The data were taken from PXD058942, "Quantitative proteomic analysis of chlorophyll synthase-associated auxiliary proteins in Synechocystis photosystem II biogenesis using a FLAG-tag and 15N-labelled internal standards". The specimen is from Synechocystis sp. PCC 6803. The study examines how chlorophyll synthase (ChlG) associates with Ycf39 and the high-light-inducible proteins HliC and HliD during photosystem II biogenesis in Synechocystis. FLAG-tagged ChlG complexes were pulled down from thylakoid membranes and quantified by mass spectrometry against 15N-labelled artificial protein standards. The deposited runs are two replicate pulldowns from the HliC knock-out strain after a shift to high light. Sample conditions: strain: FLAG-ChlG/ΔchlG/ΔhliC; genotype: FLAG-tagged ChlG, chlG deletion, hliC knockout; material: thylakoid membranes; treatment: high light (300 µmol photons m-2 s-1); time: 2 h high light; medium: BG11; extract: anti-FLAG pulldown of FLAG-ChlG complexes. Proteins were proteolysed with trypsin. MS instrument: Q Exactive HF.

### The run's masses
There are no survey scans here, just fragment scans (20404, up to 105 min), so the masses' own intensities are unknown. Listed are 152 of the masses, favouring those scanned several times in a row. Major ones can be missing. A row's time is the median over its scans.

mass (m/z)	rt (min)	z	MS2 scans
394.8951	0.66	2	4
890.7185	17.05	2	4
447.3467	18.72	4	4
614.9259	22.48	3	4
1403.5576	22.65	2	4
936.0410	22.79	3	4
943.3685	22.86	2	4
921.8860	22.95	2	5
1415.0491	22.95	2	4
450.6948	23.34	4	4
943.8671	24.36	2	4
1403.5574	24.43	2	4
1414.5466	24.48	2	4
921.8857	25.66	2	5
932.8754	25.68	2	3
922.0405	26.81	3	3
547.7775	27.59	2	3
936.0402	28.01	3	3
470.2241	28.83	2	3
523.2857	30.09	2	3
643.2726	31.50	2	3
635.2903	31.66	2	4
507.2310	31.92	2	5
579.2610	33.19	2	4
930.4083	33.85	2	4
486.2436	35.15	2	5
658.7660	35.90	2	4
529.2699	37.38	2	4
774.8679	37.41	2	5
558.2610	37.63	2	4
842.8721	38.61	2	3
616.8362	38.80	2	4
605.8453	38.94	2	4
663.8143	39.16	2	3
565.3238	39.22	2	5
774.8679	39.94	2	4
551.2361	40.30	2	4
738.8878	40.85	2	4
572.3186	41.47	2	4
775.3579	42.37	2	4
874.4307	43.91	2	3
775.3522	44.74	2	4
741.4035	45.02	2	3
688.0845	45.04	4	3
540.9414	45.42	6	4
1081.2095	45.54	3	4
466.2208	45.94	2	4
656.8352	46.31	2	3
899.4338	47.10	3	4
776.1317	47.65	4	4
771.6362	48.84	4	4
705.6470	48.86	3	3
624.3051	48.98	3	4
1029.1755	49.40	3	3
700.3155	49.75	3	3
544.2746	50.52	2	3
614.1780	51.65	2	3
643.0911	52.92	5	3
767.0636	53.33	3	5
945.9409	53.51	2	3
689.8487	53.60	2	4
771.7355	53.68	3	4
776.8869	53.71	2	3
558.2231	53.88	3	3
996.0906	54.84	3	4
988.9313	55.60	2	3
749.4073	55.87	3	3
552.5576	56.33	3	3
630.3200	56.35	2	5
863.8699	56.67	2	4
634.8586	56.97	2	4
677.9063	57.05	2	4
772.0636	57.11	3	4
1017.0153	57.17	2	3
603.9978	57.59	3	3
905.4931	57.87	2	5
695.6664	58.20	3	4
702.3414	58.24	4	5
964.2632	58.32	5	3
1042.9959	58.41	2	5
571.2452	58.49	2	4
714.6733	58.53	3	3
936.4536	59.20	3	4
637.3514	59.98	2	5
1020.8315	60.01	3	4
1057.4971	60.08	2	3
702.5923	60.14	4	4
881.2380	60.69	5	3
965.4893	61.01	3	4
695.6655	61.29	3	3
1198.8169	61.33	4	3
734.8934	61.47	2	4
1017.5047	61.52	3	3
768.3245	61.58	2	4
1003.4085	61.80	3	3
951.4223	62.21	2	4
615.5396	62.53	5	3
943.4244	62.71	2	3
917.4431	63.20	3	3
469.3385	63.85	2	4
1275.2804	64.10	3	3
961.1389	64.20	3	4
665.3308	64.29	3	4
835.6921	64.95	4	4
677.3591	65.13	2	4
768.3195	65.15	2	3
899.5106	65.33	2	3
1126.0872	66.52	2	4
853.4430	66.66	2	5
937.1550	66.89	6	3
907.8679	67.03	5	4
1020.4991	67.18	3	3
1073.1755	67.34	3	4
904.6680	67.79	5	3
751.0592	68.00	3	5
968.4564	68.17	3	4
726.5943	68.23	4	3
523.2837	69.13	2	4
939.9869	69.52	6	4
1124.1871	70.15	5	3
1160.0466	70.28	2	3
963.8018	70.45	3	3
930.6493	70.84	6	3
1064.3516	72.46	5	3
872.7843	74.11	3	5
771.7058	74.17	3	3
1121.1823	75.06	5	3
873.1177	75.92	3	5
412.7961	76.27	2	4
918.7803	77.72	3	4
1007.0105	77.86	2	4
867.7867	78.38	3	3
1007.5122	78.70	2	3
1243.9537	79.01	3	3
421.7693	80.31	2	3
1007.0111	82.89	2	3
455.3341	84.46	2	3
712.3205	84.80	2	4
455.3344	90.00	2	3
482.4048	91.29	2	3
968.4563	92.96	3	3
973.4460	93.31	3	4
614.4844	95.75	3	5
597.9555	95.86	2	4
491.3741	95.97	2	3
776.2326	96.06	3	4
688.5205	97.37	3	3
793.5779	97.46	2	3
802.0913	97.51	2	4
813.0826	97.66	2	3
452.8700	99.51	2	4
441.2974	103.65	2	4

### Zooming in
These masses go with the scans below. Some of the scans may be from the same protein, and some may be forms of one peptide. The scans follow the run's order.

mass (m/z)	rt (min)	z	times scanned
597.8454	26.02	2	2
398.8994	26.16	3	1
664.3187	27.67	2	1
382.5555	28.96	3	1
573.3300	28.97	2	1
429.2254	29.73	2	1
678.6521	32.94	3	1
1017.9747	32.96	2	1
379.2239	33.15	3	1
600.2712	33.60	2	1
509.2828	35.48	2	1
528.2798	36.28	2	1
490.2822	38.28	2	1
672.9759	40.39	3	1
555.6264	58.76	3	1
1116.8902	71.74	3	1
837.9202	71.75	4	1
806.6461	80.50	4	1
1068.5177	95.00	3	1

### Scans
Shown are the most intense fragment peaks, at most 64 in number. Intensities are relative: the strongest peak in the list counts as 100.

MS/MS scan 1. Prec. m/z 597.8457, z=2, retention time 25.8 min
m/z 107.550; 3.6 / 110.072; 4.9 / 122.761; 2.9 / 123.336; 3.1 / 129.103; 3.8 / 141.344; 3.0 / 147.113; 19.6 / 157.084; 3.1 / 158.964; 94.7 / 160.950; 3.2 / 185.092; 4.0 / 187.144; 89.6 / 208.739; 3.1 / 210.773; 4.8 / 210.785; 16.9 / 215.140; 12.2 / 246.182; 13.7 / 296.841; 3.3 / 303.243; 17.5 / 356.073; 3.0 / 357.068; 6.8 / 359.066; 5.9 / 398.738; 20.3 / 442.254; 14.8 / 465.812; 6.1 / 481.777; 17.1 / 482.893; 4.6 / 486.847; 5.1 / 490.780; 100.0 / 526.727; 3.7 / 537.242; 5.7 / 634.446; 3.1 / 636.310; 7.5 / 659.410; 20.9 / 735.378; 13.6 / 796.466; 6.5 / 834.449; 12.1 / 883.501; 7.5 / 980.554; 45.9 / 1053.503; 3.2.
Proposed sequence: TIPSHSQVVVK
Posterior probability: 99%
Protein: Large ribosomal subunit protein uL24 (rplX, P73309)
Assigned peaks:
- Imm-H, 110.072
- y(1)-18, 129.103
- y(1), 147.113
- int(PS), 185.092
- a(2), 187.144
- b(2), 215.140
- y(2), 246.182
- y(7)^2, 398.738
- y(8)^2, 442.254
- y(9)-18^2, 481.777
- y(9)^2, 490.780
- int(PSHSQ), 537.242
- int(PSHSQV), 636.310
- y(6), 659.410
- y(7), 796.466
- y(8), 883.501
- y(9), 980.554

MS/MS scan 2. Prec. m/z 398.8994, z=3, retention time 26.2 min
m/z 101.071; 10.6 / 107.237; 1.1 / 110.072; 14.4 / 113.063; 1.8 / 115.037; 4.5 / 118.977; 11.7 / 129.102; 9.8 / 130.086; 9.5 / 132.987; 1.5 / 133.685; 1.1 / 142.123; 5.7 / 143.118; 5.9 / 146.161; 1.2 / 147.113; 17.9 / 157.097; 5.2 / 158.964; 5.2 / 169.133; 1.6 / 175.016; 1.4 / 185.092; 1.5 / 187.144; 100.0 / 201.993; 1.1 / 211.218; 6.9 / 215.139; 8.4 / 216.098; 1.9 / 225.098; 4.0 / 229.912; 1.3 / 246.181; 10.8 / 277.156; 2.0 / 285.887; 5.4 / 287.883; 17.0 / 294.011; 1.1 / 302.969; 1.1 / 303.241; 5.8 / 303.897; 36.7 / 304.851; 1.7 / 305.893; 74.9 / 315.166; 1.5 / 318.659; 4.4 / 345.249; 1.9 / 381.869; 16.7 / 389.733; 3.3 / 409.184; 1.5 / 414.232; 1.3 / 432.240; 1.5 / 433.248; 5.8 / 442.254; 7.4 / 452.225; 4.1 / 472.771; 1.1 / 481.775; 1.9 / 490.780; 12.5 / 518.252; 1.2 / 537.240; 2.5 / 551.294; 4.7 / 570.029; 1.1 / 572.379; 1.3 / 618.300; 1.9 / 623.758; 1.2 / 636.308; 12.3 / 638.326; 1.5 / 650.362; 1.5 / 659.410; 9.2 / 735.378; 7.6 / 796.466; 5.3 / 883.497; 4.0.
The same neutral mass as scan 1, in a different charge state and at about the same time. Shared peaks include scan 1's b(2), y(1), y(2), y(6), y(7), y(8), y(8)^2 and y(9)^2.
Proposed sequence: TIPSHSQVVVK
Posterior probability: 99%
Protein: Large ribosomal subunit protein uL24 (rplX, P73309)
Assigned peaks:
- Imm-Q, 101.071
- Imm-H, 110.072
- y(1)-18, 129.102
- y(1)-17, 130.086
- y(1), 147.113
- int(PS-28), 157.097
- int(PS), 185.092
- a(2), 187.144
- b(2), 215.139
- int(SQ), 216.098
- int(SH), 225.098
- y(2), 246.181
- int(SQV), 315.166
- y(3), 345.249
- y(7)-18^2, 389.733
- int(PSHS), 409.184
- int(SQVV), 414.232
- y(8)-18^2, 433.248
- y(8)^2, 442.254
- int(HSQV), 452.225
- y(9)-18^2, 481.775
- y(9)^2, 490.780
- int(PSHSQ), 537.240
- y(5), 572.379
- int(PSHSQV), 636.308
- y(6), 659.410
- y(7), 796.466
- y(8), 883.497

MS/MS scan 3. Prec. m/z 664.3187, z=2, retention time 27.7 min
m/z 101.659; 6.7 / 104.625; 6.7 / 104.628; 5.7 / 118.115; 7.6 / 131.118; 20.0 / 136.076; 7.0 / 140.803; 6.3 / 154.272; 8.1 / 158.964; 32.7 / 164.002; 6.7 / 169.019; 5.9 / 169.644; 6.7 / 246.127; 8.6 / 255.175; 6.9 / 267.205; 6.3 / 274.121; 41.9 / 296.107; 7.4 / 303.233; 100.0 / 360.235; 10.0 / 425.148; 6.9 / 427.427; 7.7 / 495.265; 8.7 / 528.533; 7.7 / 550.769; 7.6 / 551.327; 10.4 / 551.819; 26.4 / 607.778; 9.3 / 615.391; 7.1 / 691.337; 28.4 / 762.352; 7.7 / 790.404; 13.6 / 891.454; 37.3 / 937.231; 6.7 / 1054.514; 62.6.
Proposed sequence: IC(cam)YTVTDDGRK
Posterior probability: 99%
Protein: Large ribosomal subunit protein uL24 (rplX, P73309)
Assigned peaks:
- Imm-Y, 136.076
- a(2), 246.127
- b(2), 274.121
- y(3), 360.235
- int(C(cam)YT), 425.148
- y(10)^2, 607.778
- y(6), 691.337
- y(7), 790.404
- y(8), 891.454
- y(9), 1054.514

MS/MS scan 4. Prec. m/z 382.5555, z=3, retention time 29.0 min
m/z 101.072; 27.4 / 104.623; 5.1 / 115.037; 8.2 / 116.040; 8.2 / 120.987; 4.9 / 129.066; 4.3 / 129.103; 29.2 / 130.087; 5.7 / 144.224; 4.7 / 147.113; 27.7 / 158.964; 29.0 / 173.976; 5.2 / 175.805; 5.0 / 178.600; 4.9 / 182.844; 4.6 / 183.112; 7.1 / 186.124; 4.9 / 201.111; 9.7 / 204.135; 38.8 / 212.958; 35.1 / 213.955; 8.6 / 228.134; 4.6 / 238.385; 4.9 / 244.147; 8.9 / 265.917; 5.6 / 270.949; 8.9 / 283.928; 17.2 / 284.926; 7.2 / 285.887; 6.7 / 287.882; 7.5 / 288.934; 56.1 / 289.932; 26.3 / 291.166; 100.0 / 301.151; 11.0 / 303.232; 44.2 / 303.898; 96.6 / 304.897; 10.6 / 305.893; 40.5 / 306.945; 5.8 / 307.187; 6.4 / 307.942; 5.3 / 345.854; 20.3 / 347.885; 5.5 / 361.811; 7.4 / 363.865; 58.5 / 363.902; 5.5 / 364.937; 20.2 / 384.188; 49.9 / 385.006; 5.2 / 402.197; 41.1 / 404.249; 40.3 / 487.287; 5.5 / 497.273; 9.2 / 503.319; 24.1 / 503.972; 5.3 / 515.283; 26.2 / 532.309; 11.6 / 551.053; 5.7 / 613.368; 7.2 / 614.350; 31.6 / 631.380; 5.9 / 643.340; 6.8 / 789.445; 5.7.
Proposed sequence: KGDTIQVISGK
Posterior probability: 99%
Protein: Large ribosomal subunit protein uL24 (rplX, P73309)
Assigned peaks:
- Imm-Q, 101.072
- y(1)-18, 129.103
- y(1)-17, 130.087
- y(1), 147.113
- b(2), 186.124
- y(2), 204.135
- y(3), 291.166
- b(3), 301.151
- y(6)-18^2, 307.187
- b(4)-18, 384.188
- b(4), 402.197
- y(4), 404.249
- a(5), 487.287
- b(5)-18, 497.273
- y(5), 503.319
- b(5), 515.283
- y(6)-18, 613.368
- y(6)-17, 614.350
- y(6), 631.380
- b(6), 643.340

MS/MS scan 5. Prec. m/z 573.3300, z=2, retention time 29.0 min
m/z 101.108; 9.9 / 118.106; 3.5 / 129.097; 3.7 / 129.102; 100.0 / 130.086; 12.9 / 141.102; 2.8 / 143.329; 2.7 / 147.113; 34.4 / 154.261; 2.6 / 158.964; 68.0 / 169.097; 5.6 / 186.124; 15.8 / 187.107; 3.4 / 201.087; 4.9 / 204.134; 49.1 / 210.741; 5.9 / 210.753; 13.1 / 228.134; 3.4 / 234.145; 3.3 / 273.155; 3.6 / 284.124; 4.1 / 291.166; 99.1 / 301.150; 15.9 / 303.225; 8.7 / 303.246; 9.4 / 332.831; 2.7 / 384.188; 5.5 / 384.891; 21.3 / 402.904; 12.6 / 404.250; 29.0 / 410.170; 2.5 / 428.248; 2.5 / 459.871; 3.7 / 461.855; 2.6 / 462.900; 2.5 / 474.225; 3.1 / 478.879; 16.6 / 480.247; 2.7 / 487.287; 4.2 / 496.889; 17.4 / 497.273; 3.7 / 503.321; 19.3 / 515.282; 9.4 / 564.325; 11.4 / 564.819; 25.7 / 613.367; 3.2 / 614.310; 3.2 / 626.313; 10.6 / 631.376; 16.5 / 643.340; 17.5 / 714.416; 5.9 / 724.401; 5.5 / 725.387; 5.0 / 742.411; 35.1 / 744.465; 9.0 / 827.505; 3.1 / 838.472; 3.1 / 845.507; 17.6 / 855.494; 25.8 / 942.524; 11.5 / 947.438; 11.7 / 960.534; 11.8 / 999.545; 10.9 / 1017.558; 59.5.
The same neutral mass as scan 4, in a different charge state and at about the same time. The peaks in common include scan 4's b(5), b(6), y(1), y(2), y(3), y(4), y(5) and y(6).
Proposed sequence: KGDTIQVISGK
Posterior probability: 99%
Protein: Large ribosomal subunit protein uL24 (rplX, P73309)
Assigned peaks:
- a(1), 101.108
- y(1)-18, 129.102
- y(1)-17, 130.086
- y(1), 147.113
- b(2)-17, 169.097
- b(2), 186.124
- y(2)-17, 187.107
- y(2), 204.134
- int(QV), 228.134
- a(3), 273.155
- b(3)-17, 284.124
- y(3), 291.166
- b(3), 301.150
- b(4)-18, 384.188
- y(4), 404.250
- b(8)^2, 428.248
- a(5), 487.287
- b(5)-18, 497.273
- y(5), 503.321
- b(5), 515.282
- parent-18^2, 564.325
- parent-17^2, 564.819
- y(6)-18, 613.367
- b(6)-17, 626.313
- y(6), 631.376
- b(6), 643.340
- a(7), 714.416
- b(7)-18, 724.401
- b(7)-17, 725.387
- b(7), 742.411
- y(7), 744.465
- y(8)-18, 827.505
- b(8)-17, 838.472
- y(8), 845.507
- b(8), 855.494
- b(9), 942.524
- y(9), 960.534
- b(10), 999.545
- y(10), 1017.558

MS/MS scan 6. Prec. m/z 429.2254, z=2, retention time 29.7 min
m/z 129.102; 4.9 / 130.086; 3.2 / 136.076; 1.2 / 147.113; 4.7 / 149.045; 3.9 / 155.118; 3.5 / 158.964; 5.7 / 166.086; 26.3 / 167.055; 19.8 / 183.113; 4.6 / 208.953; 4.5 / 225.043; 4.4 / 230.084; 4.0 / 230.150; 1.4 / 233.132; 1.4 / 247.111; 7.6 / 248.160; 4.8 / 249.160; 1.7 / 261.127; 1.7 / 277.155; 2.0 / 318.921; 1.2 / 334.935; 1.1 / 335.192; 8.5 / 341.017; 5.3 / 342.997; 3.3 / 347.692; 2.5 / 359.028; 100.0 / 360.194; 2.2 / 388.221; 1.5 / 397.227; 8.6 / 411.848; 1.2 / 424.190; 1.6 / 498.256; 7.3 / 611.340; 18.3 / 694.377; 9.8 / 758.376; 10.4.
Proposed sequence: VM(ox)LYSTK
Posterior probability: 99%
Protein: Large ribosomal subunit protein uL24 (rplX, P73309)
Assigned peaks:
- y(1)-18, 129.102
- y(1)-17, 130.086
- Imm-Y, 136.076
- y(1), 147.113
- b(2)-64, 183.113
- y(2)-18, 230.150
- b(2), 247.111
- y(2), 248.160
- y(3), 335.192
- b(3), 360.194
- parent-64^2, 397.227
- int(M(ox)LY), 424.190
- y(4), 498.256
- y(5), 611.340
- y(6)-64, 694.377
- y(6), 758.376

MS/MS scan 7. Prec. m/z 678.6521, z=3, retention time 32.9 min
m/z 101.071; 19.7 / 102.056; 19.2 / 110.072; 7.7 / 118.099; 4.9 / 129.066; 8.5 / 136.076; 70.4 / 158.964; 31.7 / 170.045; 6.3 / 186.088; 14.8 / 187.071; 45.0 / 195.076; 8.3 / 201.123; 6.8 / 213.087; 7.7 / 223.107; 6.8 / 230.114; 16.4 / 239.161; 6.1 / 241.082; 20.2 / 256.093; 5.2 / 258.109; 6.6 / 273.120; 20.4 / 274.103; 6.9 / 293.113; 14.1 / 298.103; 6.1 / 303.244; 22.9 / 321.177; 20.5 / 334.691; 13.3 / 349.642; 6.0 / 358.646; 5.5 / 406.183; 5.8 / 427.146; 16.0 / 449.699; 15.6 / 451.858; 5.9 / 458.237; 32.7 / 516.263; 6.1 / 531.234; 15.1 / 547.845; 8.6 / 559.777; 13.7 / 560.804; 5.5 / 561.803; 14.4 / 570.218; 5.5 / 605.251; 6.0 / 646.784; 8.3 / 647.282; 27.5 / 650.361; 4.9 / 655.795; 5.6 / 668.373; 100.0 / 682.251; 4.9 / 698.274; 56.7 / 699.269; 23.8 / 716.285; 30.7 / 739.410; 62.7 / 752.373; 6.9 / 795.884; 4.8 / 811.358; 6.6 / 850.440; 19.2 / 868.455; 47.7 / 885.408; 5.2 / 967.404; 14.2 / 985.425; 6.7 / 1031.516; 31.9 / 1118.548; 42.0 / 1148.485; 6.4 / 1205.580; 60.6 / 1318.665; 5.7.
Proposed sequence: QEGESGQISSYEAPIHSSK
Posterior probability: 99%
Protein: Large ribosomal subunit protein uL24 (rplX, P73309)
Assigned peaks:
- a(1), 101.071
- Imm-E, 102.056
- Imm-H, 110.072
- Imm-Y, 136.076
- int(GQ), 186.088
- int(EG), 187.071
- int(IS), 201.123
- a(2), 230.114
- b(2)-17, 241.082
- int(GES-18), 256.093
- b(2), 258.109
- int(SGQ), 273.120
- int(GES), 274.103
- int(YE), 293.113
- b(3)-17, 298.103
- y(3), 321.177
- y(6)^2, 334.691
- b(4)-17, 427.146
- y(4), 458.237
- y(9)^2, 516.263
- y(10)^2, 559.777
- b(6)-18, 570.218
- y(6)-18, 650.361
- y(6), 668.373
- b(7)-18, 698.274
- b(7), 716.285
- y(7), 739.410
- y(14)^2, 752.373
- y(15)^2, 795.884
- b(8)-18, 811.358
- y(8)-18, 850.440
- y(8), 868.455
- b(10)-18, 985.425
- y(9), 1031.516
- y(10), 1118.548
- b(11)-18, 1148.485
- y(11), 1205.580
- y(12), 1318.665

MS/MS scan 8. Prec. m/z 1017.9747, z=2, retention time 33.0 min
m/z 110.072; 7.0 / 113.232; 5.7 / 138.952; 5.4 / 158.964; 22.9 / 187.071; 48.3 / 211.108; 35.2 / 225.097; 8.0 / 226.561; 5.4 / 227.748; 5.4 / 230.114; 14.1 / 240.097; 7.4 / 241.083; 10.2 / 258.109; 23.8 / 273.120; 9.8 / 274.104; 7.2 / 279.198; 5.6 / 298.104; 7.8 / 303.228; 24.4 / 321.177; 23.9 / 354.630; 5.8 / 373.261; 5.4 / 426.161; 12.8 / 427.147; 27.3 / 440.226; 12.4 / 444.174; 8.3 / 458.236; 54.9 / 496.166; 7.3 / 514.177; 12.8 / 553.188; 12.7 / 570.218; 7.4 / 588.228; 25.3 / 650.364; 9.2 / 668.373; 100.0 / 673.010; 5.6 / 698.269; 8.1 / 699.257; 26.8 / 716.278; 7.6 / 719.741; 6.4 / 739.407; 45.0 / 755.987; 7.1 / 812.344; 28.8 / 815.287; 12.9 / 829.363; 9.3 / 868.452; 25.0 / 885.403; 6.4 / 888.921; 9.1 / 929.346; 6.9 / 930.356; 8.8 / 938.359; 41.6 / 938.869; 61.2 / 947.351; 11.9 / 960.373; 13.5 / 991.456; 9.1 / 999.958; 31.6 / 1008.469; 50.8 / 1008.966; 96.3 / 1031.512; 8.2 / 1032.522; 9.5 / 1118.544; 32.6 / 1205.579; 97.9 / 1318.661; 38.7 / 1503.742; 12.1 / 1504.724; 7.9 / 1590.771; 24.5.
Proposed sequence: QEGESGQISSYEAPIHSSK selected as M+1
Posterior probability: 99%
Protein: Large ribosomal subunit protein uL24 (rplX, P73309)
Assigned peaks:
- Imm-H, 110.072
- int(EG), 187.071
- int(HS), 225.097
- a(2), 230.114
- b(2)-18, 240.097
- b(2)-17, 241.083
- b(2), 258.109
- int(SGQ), 273.120
- int(GES), 274.104
- b(3)-17, 298.104
- y(3), 321.177
- b(4)-18, 426.161
- b(4)-17, 427.147
- y(4)-18, 440.226
- b(4), 444.174
- y(4), 458.236
- b(5)-17, 514.177
- b(6)-18, 570.218
- b(6), 588.228
- y(6)-18, 650.364
- y(6), 668.373
- b(7)-18, 698.269
- b(7)-17, 699.257
- b(7), 716.278
- y(7), 739.407
- b(8)-17, 812.344
- b(8), 829.363
- y(8), 868.452
- y(17)^2, 888.921
- parent-18^2, 1008.469
- parent-17^2, 1008.966
- y(9), 1031.512
- y(9) 13C, 1032.522
- y(10), 1118.544
- y(11), 1205.579
- y(12), 1318.661
- y(14), 1503.742
- y(15), 1590.771

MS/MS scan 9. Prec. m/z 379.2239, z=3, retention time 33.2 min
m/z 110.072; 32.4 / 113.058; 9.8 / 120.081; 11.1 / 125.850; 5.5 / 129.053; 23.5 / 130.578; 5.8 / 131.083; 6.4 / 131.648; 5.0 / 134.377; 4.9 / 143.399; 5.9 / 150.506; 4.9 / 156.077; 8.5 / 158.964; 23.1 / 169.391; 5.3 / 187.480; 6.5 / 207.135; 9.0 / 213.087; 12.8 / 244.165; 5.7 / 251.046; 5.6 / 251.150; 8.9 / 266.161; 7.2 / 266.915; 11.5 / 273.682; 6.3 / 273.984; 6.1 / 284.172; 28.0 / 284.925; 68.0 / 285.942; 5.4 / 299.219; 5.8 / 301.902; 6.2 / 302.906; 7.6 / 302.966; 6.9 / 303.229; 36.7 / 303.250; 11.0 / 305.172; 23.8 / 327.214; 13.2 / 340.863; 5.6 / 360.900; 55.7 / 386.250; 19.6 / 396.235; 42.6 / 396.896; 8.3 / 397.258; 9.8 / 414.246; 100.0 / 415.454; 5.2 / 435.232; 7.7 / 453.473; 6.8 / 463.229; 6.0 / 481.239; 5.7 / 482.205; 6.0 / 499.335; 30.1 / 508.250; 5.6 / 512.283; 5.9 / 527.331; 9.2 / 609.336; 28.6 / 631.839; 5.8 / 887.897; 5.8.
Proposed sequence: RGISLPDIHK
Posterior probability: 99%
Protein: Large ribosomal subunit protein bL9 (rplI, P42352)
Assigned peaks:
- Imm-H, 110.072
- y(2)-18, 266.161
- y(2), 284.172
- a(3), 299.219
- y(5)^2, 305.172
- b(3), 327.214
- a(4), 386.250
- b(4)-18, 396.235
- y(3), 397.258
- b(4), 414.246
- int(PDIH), 463.229
- a(5), 499.335
- y(4), 512.283
- b(5), 527.331
- y(5), 609.336

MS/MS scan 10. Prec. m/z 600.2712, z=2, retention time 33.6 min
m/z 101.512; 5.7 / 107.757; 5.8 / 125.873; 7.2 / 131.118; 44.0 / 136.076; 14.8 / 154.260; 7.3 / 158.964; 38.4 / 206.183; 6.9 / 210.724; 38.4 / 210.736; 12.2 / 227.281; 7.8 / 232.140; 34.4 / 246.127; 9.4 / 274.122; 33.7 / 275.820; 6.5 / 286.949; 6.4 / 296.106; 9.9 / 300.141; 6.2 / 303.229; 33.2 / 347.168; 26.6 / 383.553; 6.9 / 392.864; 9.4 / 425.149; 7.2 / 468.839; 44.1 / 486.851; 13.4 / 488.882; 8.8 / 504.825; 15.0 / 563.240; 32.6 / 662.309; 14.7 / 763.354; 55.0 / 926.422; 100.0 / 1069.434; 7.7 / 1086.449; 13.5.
Compared with scan 3, this peptide measures about 128.10 Da lighter. The peaks in common include that scan's b(2). Moved by the same mass: scan 3's y(3) to 232.140 (y(2) here), y(6) to 563.240 (y(5) here), y(7) to 662.309 (y(6) here), y(8) to 763.354 (y(7) here), y(9) to 926.422 (y(8) here).
Proposed sequence: IC(cam)YTVTDDGR
Posterior probability: 99%
Protein: Large ribosomal subunit protein uL24 (rplX, P73309)
Assigned peaks:
- Imm-Y, 136.076
- y(2), 232.140
- a(2), 246.127
- b(2), 274.122
- y(3), 347.168
- int(C(cam)YT), 425.149
- y(5), 563.240
- y(6), 662.309
- y(7), 763.354
- y(8), 926.422
- y(9), 1086.449

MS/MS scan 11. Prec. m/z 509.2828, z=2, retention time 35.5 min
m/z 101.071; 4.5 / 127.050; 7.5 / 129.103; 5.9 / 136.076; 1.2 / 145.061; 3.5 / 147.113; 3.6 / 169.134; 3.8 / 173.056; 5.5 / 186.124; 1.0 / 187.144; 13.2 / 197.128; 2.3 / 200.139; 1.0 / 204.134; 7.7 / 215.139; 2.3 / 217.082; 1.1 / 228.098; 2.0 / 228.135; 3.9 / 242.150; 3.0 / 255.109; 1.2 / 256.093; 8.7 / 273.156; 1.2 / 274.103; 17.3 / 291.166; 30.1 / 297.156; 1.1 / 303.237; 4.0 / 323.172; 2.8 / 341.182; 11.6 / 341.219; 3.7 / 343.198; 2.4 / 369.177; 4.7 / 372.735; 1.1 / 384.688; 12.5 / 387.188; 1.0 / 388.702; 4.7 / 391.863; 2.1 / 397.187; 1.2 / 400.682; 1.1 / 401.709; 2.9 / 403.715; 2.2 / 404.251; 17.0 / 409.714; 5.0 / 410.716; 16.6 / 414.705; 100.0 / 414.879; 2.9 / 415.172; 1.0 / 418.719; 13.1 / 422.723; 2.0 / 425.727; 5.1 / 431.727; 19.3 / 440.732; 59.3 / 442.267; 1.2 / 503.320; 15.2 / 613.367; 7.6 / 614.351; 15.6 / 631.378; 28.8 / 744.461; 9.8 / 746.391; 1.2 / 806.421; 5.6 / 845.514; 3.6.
Against scan 4, the neutral mass is about 128.09 Da lighter. Recurring here: that scan's y(1), y(2), y(3), y(4), y(5) and y(6). Shifted by that mass: scan 4's b(3) to 173.056 (b(2) here), b(4) to 274.103 (b(3) here), b(5) to 387.188 (b(4) here).
Proposed sequence: GDTIQVISGK
Posterior probability: 99%
Protein: Large ribosomal subunit protein uL24 (rplX, P73309)
Assigned peaks:
- Imm-Q, 101.071
- y(1)-18, 129.103
- a(2), 145.061
- y(1), 147.113
- b(2), 173.056
- y(2)-18, 186.124
- y(2), 204.134
- b(3)-18, 256.093
- y(3)-18, 273.156
- b(3), 274.103
- y(3), 291.166
- int(IQV), 341.219
- int(TIQ), 343.198
- b(4)-18, 369.177
- y(7)^2, 372.735
- b(4), 387.188
- y(4), 404.251
- int(TIQV), 442.267
- y(5), 503.320
- y(6)-18, 613.367
- y(6)-17, 614.351
- y(6), 631.378
- y(7), 744.461
- y(8), 845.514

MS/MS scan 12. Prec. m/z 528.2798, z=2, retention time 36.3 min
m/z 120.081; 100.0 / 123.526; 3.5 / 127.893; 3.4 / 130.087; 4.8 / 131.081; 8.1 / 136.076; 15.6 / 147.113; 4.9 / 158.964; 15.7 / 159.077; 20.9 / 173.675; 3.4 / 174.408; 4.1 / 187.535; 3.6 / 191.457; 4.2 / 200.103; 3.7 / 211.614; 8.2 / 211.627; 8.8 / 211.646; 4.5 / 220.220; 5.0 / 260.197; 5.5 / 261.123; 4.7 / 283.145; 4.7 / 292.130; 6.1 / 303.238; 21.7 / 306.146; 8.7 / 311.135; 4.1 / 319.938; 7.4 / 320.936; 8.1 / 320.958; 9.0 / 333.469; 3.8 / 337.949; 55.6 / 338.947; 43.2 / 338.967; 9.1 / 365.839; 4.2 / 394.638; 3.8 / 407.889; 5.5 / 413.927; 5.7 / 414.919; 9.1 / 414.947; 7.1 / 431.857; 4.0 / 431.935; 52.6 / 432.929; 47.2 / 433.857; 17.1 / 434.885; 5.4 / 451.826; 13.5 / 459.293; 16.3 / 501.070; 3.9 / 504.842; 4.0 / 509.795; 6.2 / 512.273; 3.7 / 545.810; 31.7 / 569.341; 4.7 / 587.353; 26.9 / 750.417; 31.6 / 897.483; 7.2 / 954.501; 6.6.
Proposed sequence: TGFYQAQIK
Posterior probability: 99%
Protein: Large ribosomal subunit protein bL9 (rplI, P42352)
Assigned peaks:
- Imm-F, 120.081
- y(1)-17, 130.087
- a(2), 131.081
- Imm-Y, 136.076
- y(1), 147.113
- b(2), 159.077
- y(2), 260.197
- b(3), 306.146
- y(4), 459.293
- y(5), 587.353
- y(6), 750.417
- y(7), 897.483
- y(8), 954.501

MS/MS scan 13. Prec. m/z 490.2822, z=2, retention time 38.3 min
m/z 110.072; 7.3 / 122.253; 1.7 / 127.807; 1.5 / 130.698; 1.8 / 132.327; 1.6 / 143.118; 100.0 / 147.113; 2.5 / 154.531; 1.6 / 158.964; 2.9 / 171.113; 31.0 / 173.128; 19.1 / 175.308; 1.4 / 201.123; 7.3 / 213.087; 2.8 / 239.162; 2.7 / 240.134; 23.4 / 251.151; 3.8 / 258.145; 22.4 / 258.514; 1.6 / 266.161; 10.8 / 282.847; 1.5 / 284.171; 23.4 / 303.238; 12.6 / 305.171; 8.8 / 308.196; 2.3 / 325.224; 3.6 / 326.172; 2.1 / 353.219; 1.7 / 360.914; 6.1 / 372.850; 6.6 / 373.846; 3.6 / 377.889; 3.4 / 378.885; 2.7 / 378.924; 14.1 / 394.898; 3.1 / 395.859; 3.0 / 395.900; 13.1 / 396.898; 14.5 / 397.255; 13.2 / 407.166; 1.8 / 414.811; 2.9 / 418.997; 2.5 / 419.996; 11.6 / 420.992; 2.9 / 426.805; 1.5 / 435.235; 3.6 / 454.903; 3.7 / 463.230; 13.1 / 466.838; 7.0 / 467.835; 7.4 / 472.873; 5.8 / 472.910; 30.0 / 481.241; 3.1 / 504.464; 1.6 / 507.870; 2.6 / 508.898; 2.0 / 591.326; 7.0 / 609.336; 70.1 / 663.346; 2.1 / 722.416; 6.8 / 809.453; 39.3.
Against scan 9, the neutral mass is about 156.10 Da lighter. The peaks in common include scan 9's y(2), y(3), y(5) and y(5)^2. Moved by the same mass: that scan's b(3) to 171.113 (b(2) here), b(4) to 258.145 (b(3) here).
Proposed sequence: GISLPDIHK
Posterior probability: 99%
Protein: Large ribosomal subunit protein bL9 (rplI, P42352)
Assigned peaks:
- Imm-H, 110.072
- a(2), 143.118
- y(1), 147.113
- b(2), 171.113
- int(IS-28), 173.128
- int(IS), 201.123
- int(PD), 213.087
- b(3)-18, 240.134
- int(IH), 251.151
- b(3), 258.145
- y(2)-18, 266.161
- y(2), 284.171
- y(5)^2, 305.171
- int(LPD), 326.172
- b(4)-18, 353.219
- y(3), 397.255
- int(PDIH), 463.230
- y(5)-18, 591.326
- y(5), 609.336
- y(6), 722.416
- y(7), 809.453

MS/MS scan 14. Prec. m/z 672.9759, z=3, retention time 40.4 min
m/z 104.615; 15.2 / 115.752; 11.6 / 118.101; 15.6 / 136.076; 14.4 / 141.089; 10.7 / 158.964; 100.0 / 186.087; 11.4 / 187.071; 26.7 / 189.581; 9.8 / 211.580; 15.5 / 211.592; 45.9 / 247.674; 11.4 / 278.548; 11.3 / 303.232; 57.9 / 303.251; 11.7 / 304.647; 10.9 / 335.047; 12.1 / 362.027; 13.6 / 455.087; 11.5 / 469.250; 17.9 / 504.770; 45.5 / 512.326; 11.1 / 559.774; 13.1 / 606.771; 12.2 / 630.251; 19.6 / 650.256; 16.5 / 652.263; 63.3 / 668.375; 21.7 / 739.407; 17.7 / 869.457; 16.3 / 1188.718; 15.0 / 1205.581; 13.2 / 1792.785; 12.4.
Relative to scan 7, this peptide measures about 17.03 Da lighter. Shared peaks include that scan's y(6), y(7), y(10)^2 and y(11).
Proposed sequence: (pyro)-QEGESGQISSYEAPIHSSK
Posterior probability: 60%
Protein: Large ribosomal subunit protein uL24 (rplX, P73309), if the peptide is right
Assigned peaks:
- Imm-Y, 136.076
- y(10)^2, 559.774
- y(6), 668.375
- y(7), 739.407
- y(11), 1205.581

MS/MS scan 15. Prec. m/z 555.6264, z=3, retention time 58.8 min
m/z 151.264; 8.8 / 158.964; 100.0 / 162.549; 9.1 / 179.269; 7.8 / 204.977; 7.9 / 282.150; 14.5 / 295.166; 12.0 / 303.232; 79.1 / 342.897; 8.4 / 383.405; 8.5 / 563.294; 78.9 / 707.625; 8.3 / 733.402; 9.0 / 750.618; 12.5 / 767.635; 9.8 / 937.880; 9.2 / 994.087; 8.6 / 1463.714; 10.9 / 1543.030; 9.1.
Proposed sequence: LGFTGDLVEVAPGYAR
Posterior probability: 60%
Protein: Large ribosomal subunit protein bL9 (rplI, P42352), if the peptide is right
Assigned peaks:
- y(5)^2, 282.150
- y(5), 563.294
- y(7), 733.402

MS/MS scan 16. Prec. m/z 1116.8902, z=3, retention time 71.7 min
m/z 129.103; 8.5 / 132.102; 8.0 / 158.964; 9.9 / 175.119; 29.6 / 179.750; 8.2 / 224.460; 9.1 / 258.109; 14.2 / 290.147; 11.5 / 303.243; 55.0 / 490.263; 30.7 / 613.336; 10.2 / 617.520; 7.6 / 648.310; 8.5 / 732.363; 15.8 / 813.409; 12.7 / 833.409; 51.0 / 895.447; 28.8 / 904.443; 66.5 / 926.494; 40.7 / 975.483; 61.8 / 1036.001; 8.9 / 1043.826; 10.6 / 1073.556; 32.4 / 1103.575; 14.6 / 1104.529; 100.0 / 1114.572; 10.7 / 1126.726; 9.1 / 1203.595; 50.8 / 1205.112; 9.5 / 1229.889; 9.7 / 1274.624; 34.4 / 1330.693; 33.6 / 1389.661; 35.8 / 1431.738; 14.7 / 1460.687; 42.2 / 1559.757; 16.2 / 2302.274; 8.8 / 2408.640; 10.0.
Proposed sequence: KQVGEAEAIFGTVTTQEVADAVEAATNQSLDR
Posterior probability: 99%
Protein: Large ribosomal subunit protein bL9 (rplI, P42352)
Assigned peaks:
- y(1), 175.119
- int(QE), 258.109
- y(2), 290.147
- y(4), 490.263
- b(6), 613.336
- y(6), 732.363
- b(8), 813.409
- y(7), 833.409
- b(17)^2, 895.447
- y(8), 904.443
- b(9), 926.494
- y(9), 975.483
- b(10), 1073.556
- y(10), 1104.529
- b(22)-17^2, 1114.572
- y(11), 1203.595
- y(12), 1274.624
- b(13), 1330.693
- y(13), 1389.661
- b(14), 1431.738
- y(14), 1460.687
- y(15), 1559.757

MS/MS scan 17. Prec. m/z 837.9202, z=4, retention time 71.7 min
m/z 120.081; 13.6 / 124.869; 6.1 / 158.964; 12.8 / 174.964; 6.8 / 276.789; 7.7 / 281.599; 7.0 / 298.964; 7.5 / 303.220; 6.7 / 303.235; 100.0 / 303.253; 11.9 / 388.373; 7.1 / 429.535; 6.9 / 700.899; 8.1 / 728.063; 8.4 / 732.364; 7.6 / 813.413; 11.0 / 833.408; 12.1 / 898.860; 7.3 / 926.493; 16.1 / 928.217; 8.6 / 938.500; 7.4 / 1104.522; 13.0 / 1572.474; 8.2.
The same neutral mass as scan 16, in a different charge state and at about the same time. Shared peaks include scan 16's b(8), b(9), y(6), y(7) and y(10).
Proposed sequence: KQVGEAEAIFGTVTTQEVADAVEAATNQSLDR
Posterior probability: 60%
Protein: Large ribosomal subunit protein bL9 (rplI, P42352), if the peptide is right
Assigned peaks:
- b(2)-18^2, 120.081
- y(6), 732.364
- b(8), 813.413
- y(7), 833.408
- b(9), 926.493
- y(10), 1104.522

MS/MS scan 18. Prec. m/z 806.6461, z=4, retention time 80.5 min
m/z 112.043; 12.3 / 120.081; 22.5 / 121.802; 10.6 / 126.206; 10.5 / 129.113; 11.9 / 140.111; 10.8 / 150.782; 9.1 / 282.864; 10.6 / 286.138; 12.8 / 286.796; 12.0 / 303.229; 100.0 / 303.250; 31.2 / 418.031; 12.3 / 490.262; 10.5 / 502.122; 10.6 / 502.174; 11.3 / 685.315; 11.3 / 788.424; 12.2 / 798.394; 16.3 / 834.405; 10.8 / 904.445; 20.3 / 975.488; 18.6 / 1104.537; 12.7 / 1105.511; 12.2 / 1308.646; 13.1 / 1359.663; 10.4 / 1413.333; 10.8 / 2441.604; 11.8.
Proposed sequence: QVGEAEAIFGTVTTQEVADAVEAATNQSLDR selected as M+3
Posterior probability: 60%
Protein: Large ribosomal subunit protein bL9 (rplI, P42352), if the peptide is right
Assigned peaks:
- Imm-F, 120.081
- Imm-R, 129.113
- int(VGE), 286.138
- y(4), 490.262
- b(7), 685.315
- b(8), 798.394
- y(8), 904.445
- y(9), 975.488
- y(10), 1104.537
- y(26)-18^2, 1359.663

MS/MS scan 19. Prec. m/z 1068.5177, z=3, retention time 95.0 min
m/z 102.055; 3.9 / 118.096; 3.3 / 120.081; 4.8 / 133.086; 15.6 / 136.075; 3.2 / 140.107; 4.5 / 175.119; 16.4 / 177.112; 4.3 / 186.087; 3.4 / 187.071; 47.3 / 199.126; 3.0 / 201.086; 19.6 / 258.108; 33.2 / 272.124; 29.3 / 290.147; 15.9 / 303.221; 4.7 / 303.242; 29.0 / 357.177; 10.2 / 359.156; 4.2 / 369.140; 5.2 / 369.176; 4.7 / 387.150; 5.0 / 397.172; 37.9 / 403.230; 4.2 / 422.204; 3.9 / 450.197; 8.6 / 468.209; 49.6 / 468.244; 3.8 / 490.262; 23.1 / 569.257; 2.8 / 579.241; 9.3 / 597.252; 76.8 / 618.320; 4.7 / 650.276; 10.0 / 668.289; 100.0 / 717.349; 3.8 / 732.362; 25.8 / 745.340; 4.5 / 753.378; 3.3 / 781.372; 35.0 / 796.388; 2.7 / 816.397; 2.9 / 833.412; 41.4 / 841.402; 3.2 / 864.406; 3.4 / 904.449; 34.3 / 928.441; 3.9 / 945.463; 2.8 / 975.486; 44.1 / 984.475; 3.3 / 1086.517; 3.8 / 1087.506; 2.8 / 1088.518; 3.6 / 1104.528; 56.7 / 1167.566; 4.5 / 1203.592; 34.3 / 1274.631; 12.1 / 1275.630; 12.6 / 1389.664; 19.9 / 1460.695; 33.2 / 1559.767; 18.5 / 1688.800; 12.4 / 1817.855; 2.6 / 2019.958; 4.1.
Compared with scan 16, this peptide measures about 145.12 Da lighter. The peaks in common include that scan's y(8), y(9), y(10), y(11), y(12), y(13), y(14) and y(15). Shifted by that mass: that scan's b(6) to 468.209 (b(5) here), b(8) to 668.289 (b(7) here), b(9) to 781.372 (b(8) here), b(10) to 928.441 (b(9) here).
Proposed sequence: (pyro)-QVGEAEAIFGTVTTQEVADAVEAATNQSLDR
Posterior probability: 99%
Protein: Large ribosomal subunit protein bL9 (rplI, P42352)
Assigned peaks:
- Imm-E, 102.055
- Imm-F, 120.081
- y(1), 175.119
- int(GE), 187.071
- int(EA), 201.086
- int(QE), 258.108
- int(AEA), 272.124
- y(2), 290.147
- int(QEV), 357.177
- int(TQE), 359.156
- a(4), 369.176
- int(GEAE), 387.150
- b(4), 397.172
- y(3), 403.230
- b(5)-18, 450.197
- b(5), 468.209
- y(4), 490.262
- a(6), 569.257
- b(6)-18, 579.241
- b(6), 597.252
- y(5), 618.320
- b(7)-18, 650.276
- b(7), 668.289
- y(6), 732.362
- a(8), 753.378
- b(8), 781.372
- y(7), 833.412
- y(8), 904.449
- b(9), 928.441
- y(9), 975.486
- b(11), 1086.517
- y(10)-17, 1087.506
- y(10)-17 13C, 1088.518
- y(10), 1104.528
- b(12)-18, 1167.566
- y(11), 1203.592
- y(12), 1274.631
- y(12) 13C, 1275.630
- y(13), 1389.664
- y(14), 1460.695
- y(15), 1559.767
- y(16), 1688.800

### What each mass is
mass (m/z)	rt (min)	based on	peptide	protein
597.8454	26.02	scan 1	TIPSHSQVVVK	rplX
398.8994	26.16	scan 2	TIPSHSQVVVK	rplX
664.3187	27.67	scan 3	IC(cam)YTVTDDGRK	rplX
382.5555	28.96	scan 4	KGDTIQVISGK	rplX
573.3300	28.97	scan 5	KGDTIQVISGK	rplX
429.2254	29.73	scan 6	VM(ox)LYSTK	rplX
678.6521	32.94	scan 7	QEGESGQISSYEAPIHSSK	rplX
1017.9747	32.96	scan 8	QEGESGQISSYEAPIHSSK selected as M+1	rplX
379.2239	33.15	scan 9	RGISLPDIHK	rplI
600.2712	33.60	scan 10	IC(cam)YTVTDDGR	rplX
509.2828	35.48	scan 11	GDTIQVISGK	rplX
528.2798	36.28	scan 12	TGFYQAQIK	rplI
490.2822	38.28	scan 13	GISLPDIHK	rplI
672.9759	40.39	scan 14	(pyro)-QEGESGQISSYEAPIHSSK (uncertain)	rplX, if the peptide is right
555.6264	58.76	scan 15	LGFTGDLVEVAPGYAR (uncertain)	rplI, if the peptide is right
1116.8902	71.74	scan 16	KQVGEAEAIFGTVTTQEVADAVEAATNQSLDR	rplI
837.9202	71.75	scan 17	KQVGEAEAIFGTVTTQEVADAVEAATNQSLDR (uncertain)	rplI, if the peptide is right
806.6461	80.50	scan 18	QVGEAEAIFGTVTTQEVADAVEAATNQSLDR selected as M+3 (uncertain)	rplI, if the peptide is right
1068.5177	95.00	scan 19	(pyro)-QVGEAEAIFGTVTTQEVADAVEAATNQSLDR	rplI

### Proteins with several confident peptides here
- Scans 1, 2, 3, 4, 5, 6, 7, 8, 10 and 11: 7 peptides of Large ribosomal subunit protein uL24 (rplX, P73309). These scans cover residues 17-27, 38-48, 61-86 and 93-103 of its 115 residues. Scan 14 may belong here too.
- Scans 9, 12, 13, 16 and 19: 5 peptides of Large ribosomal subunit protein bL9 (rplI, P42352). These scans cover residues 86-136 of its 152 residues. Scans 15, 17 and 18 may belong here too.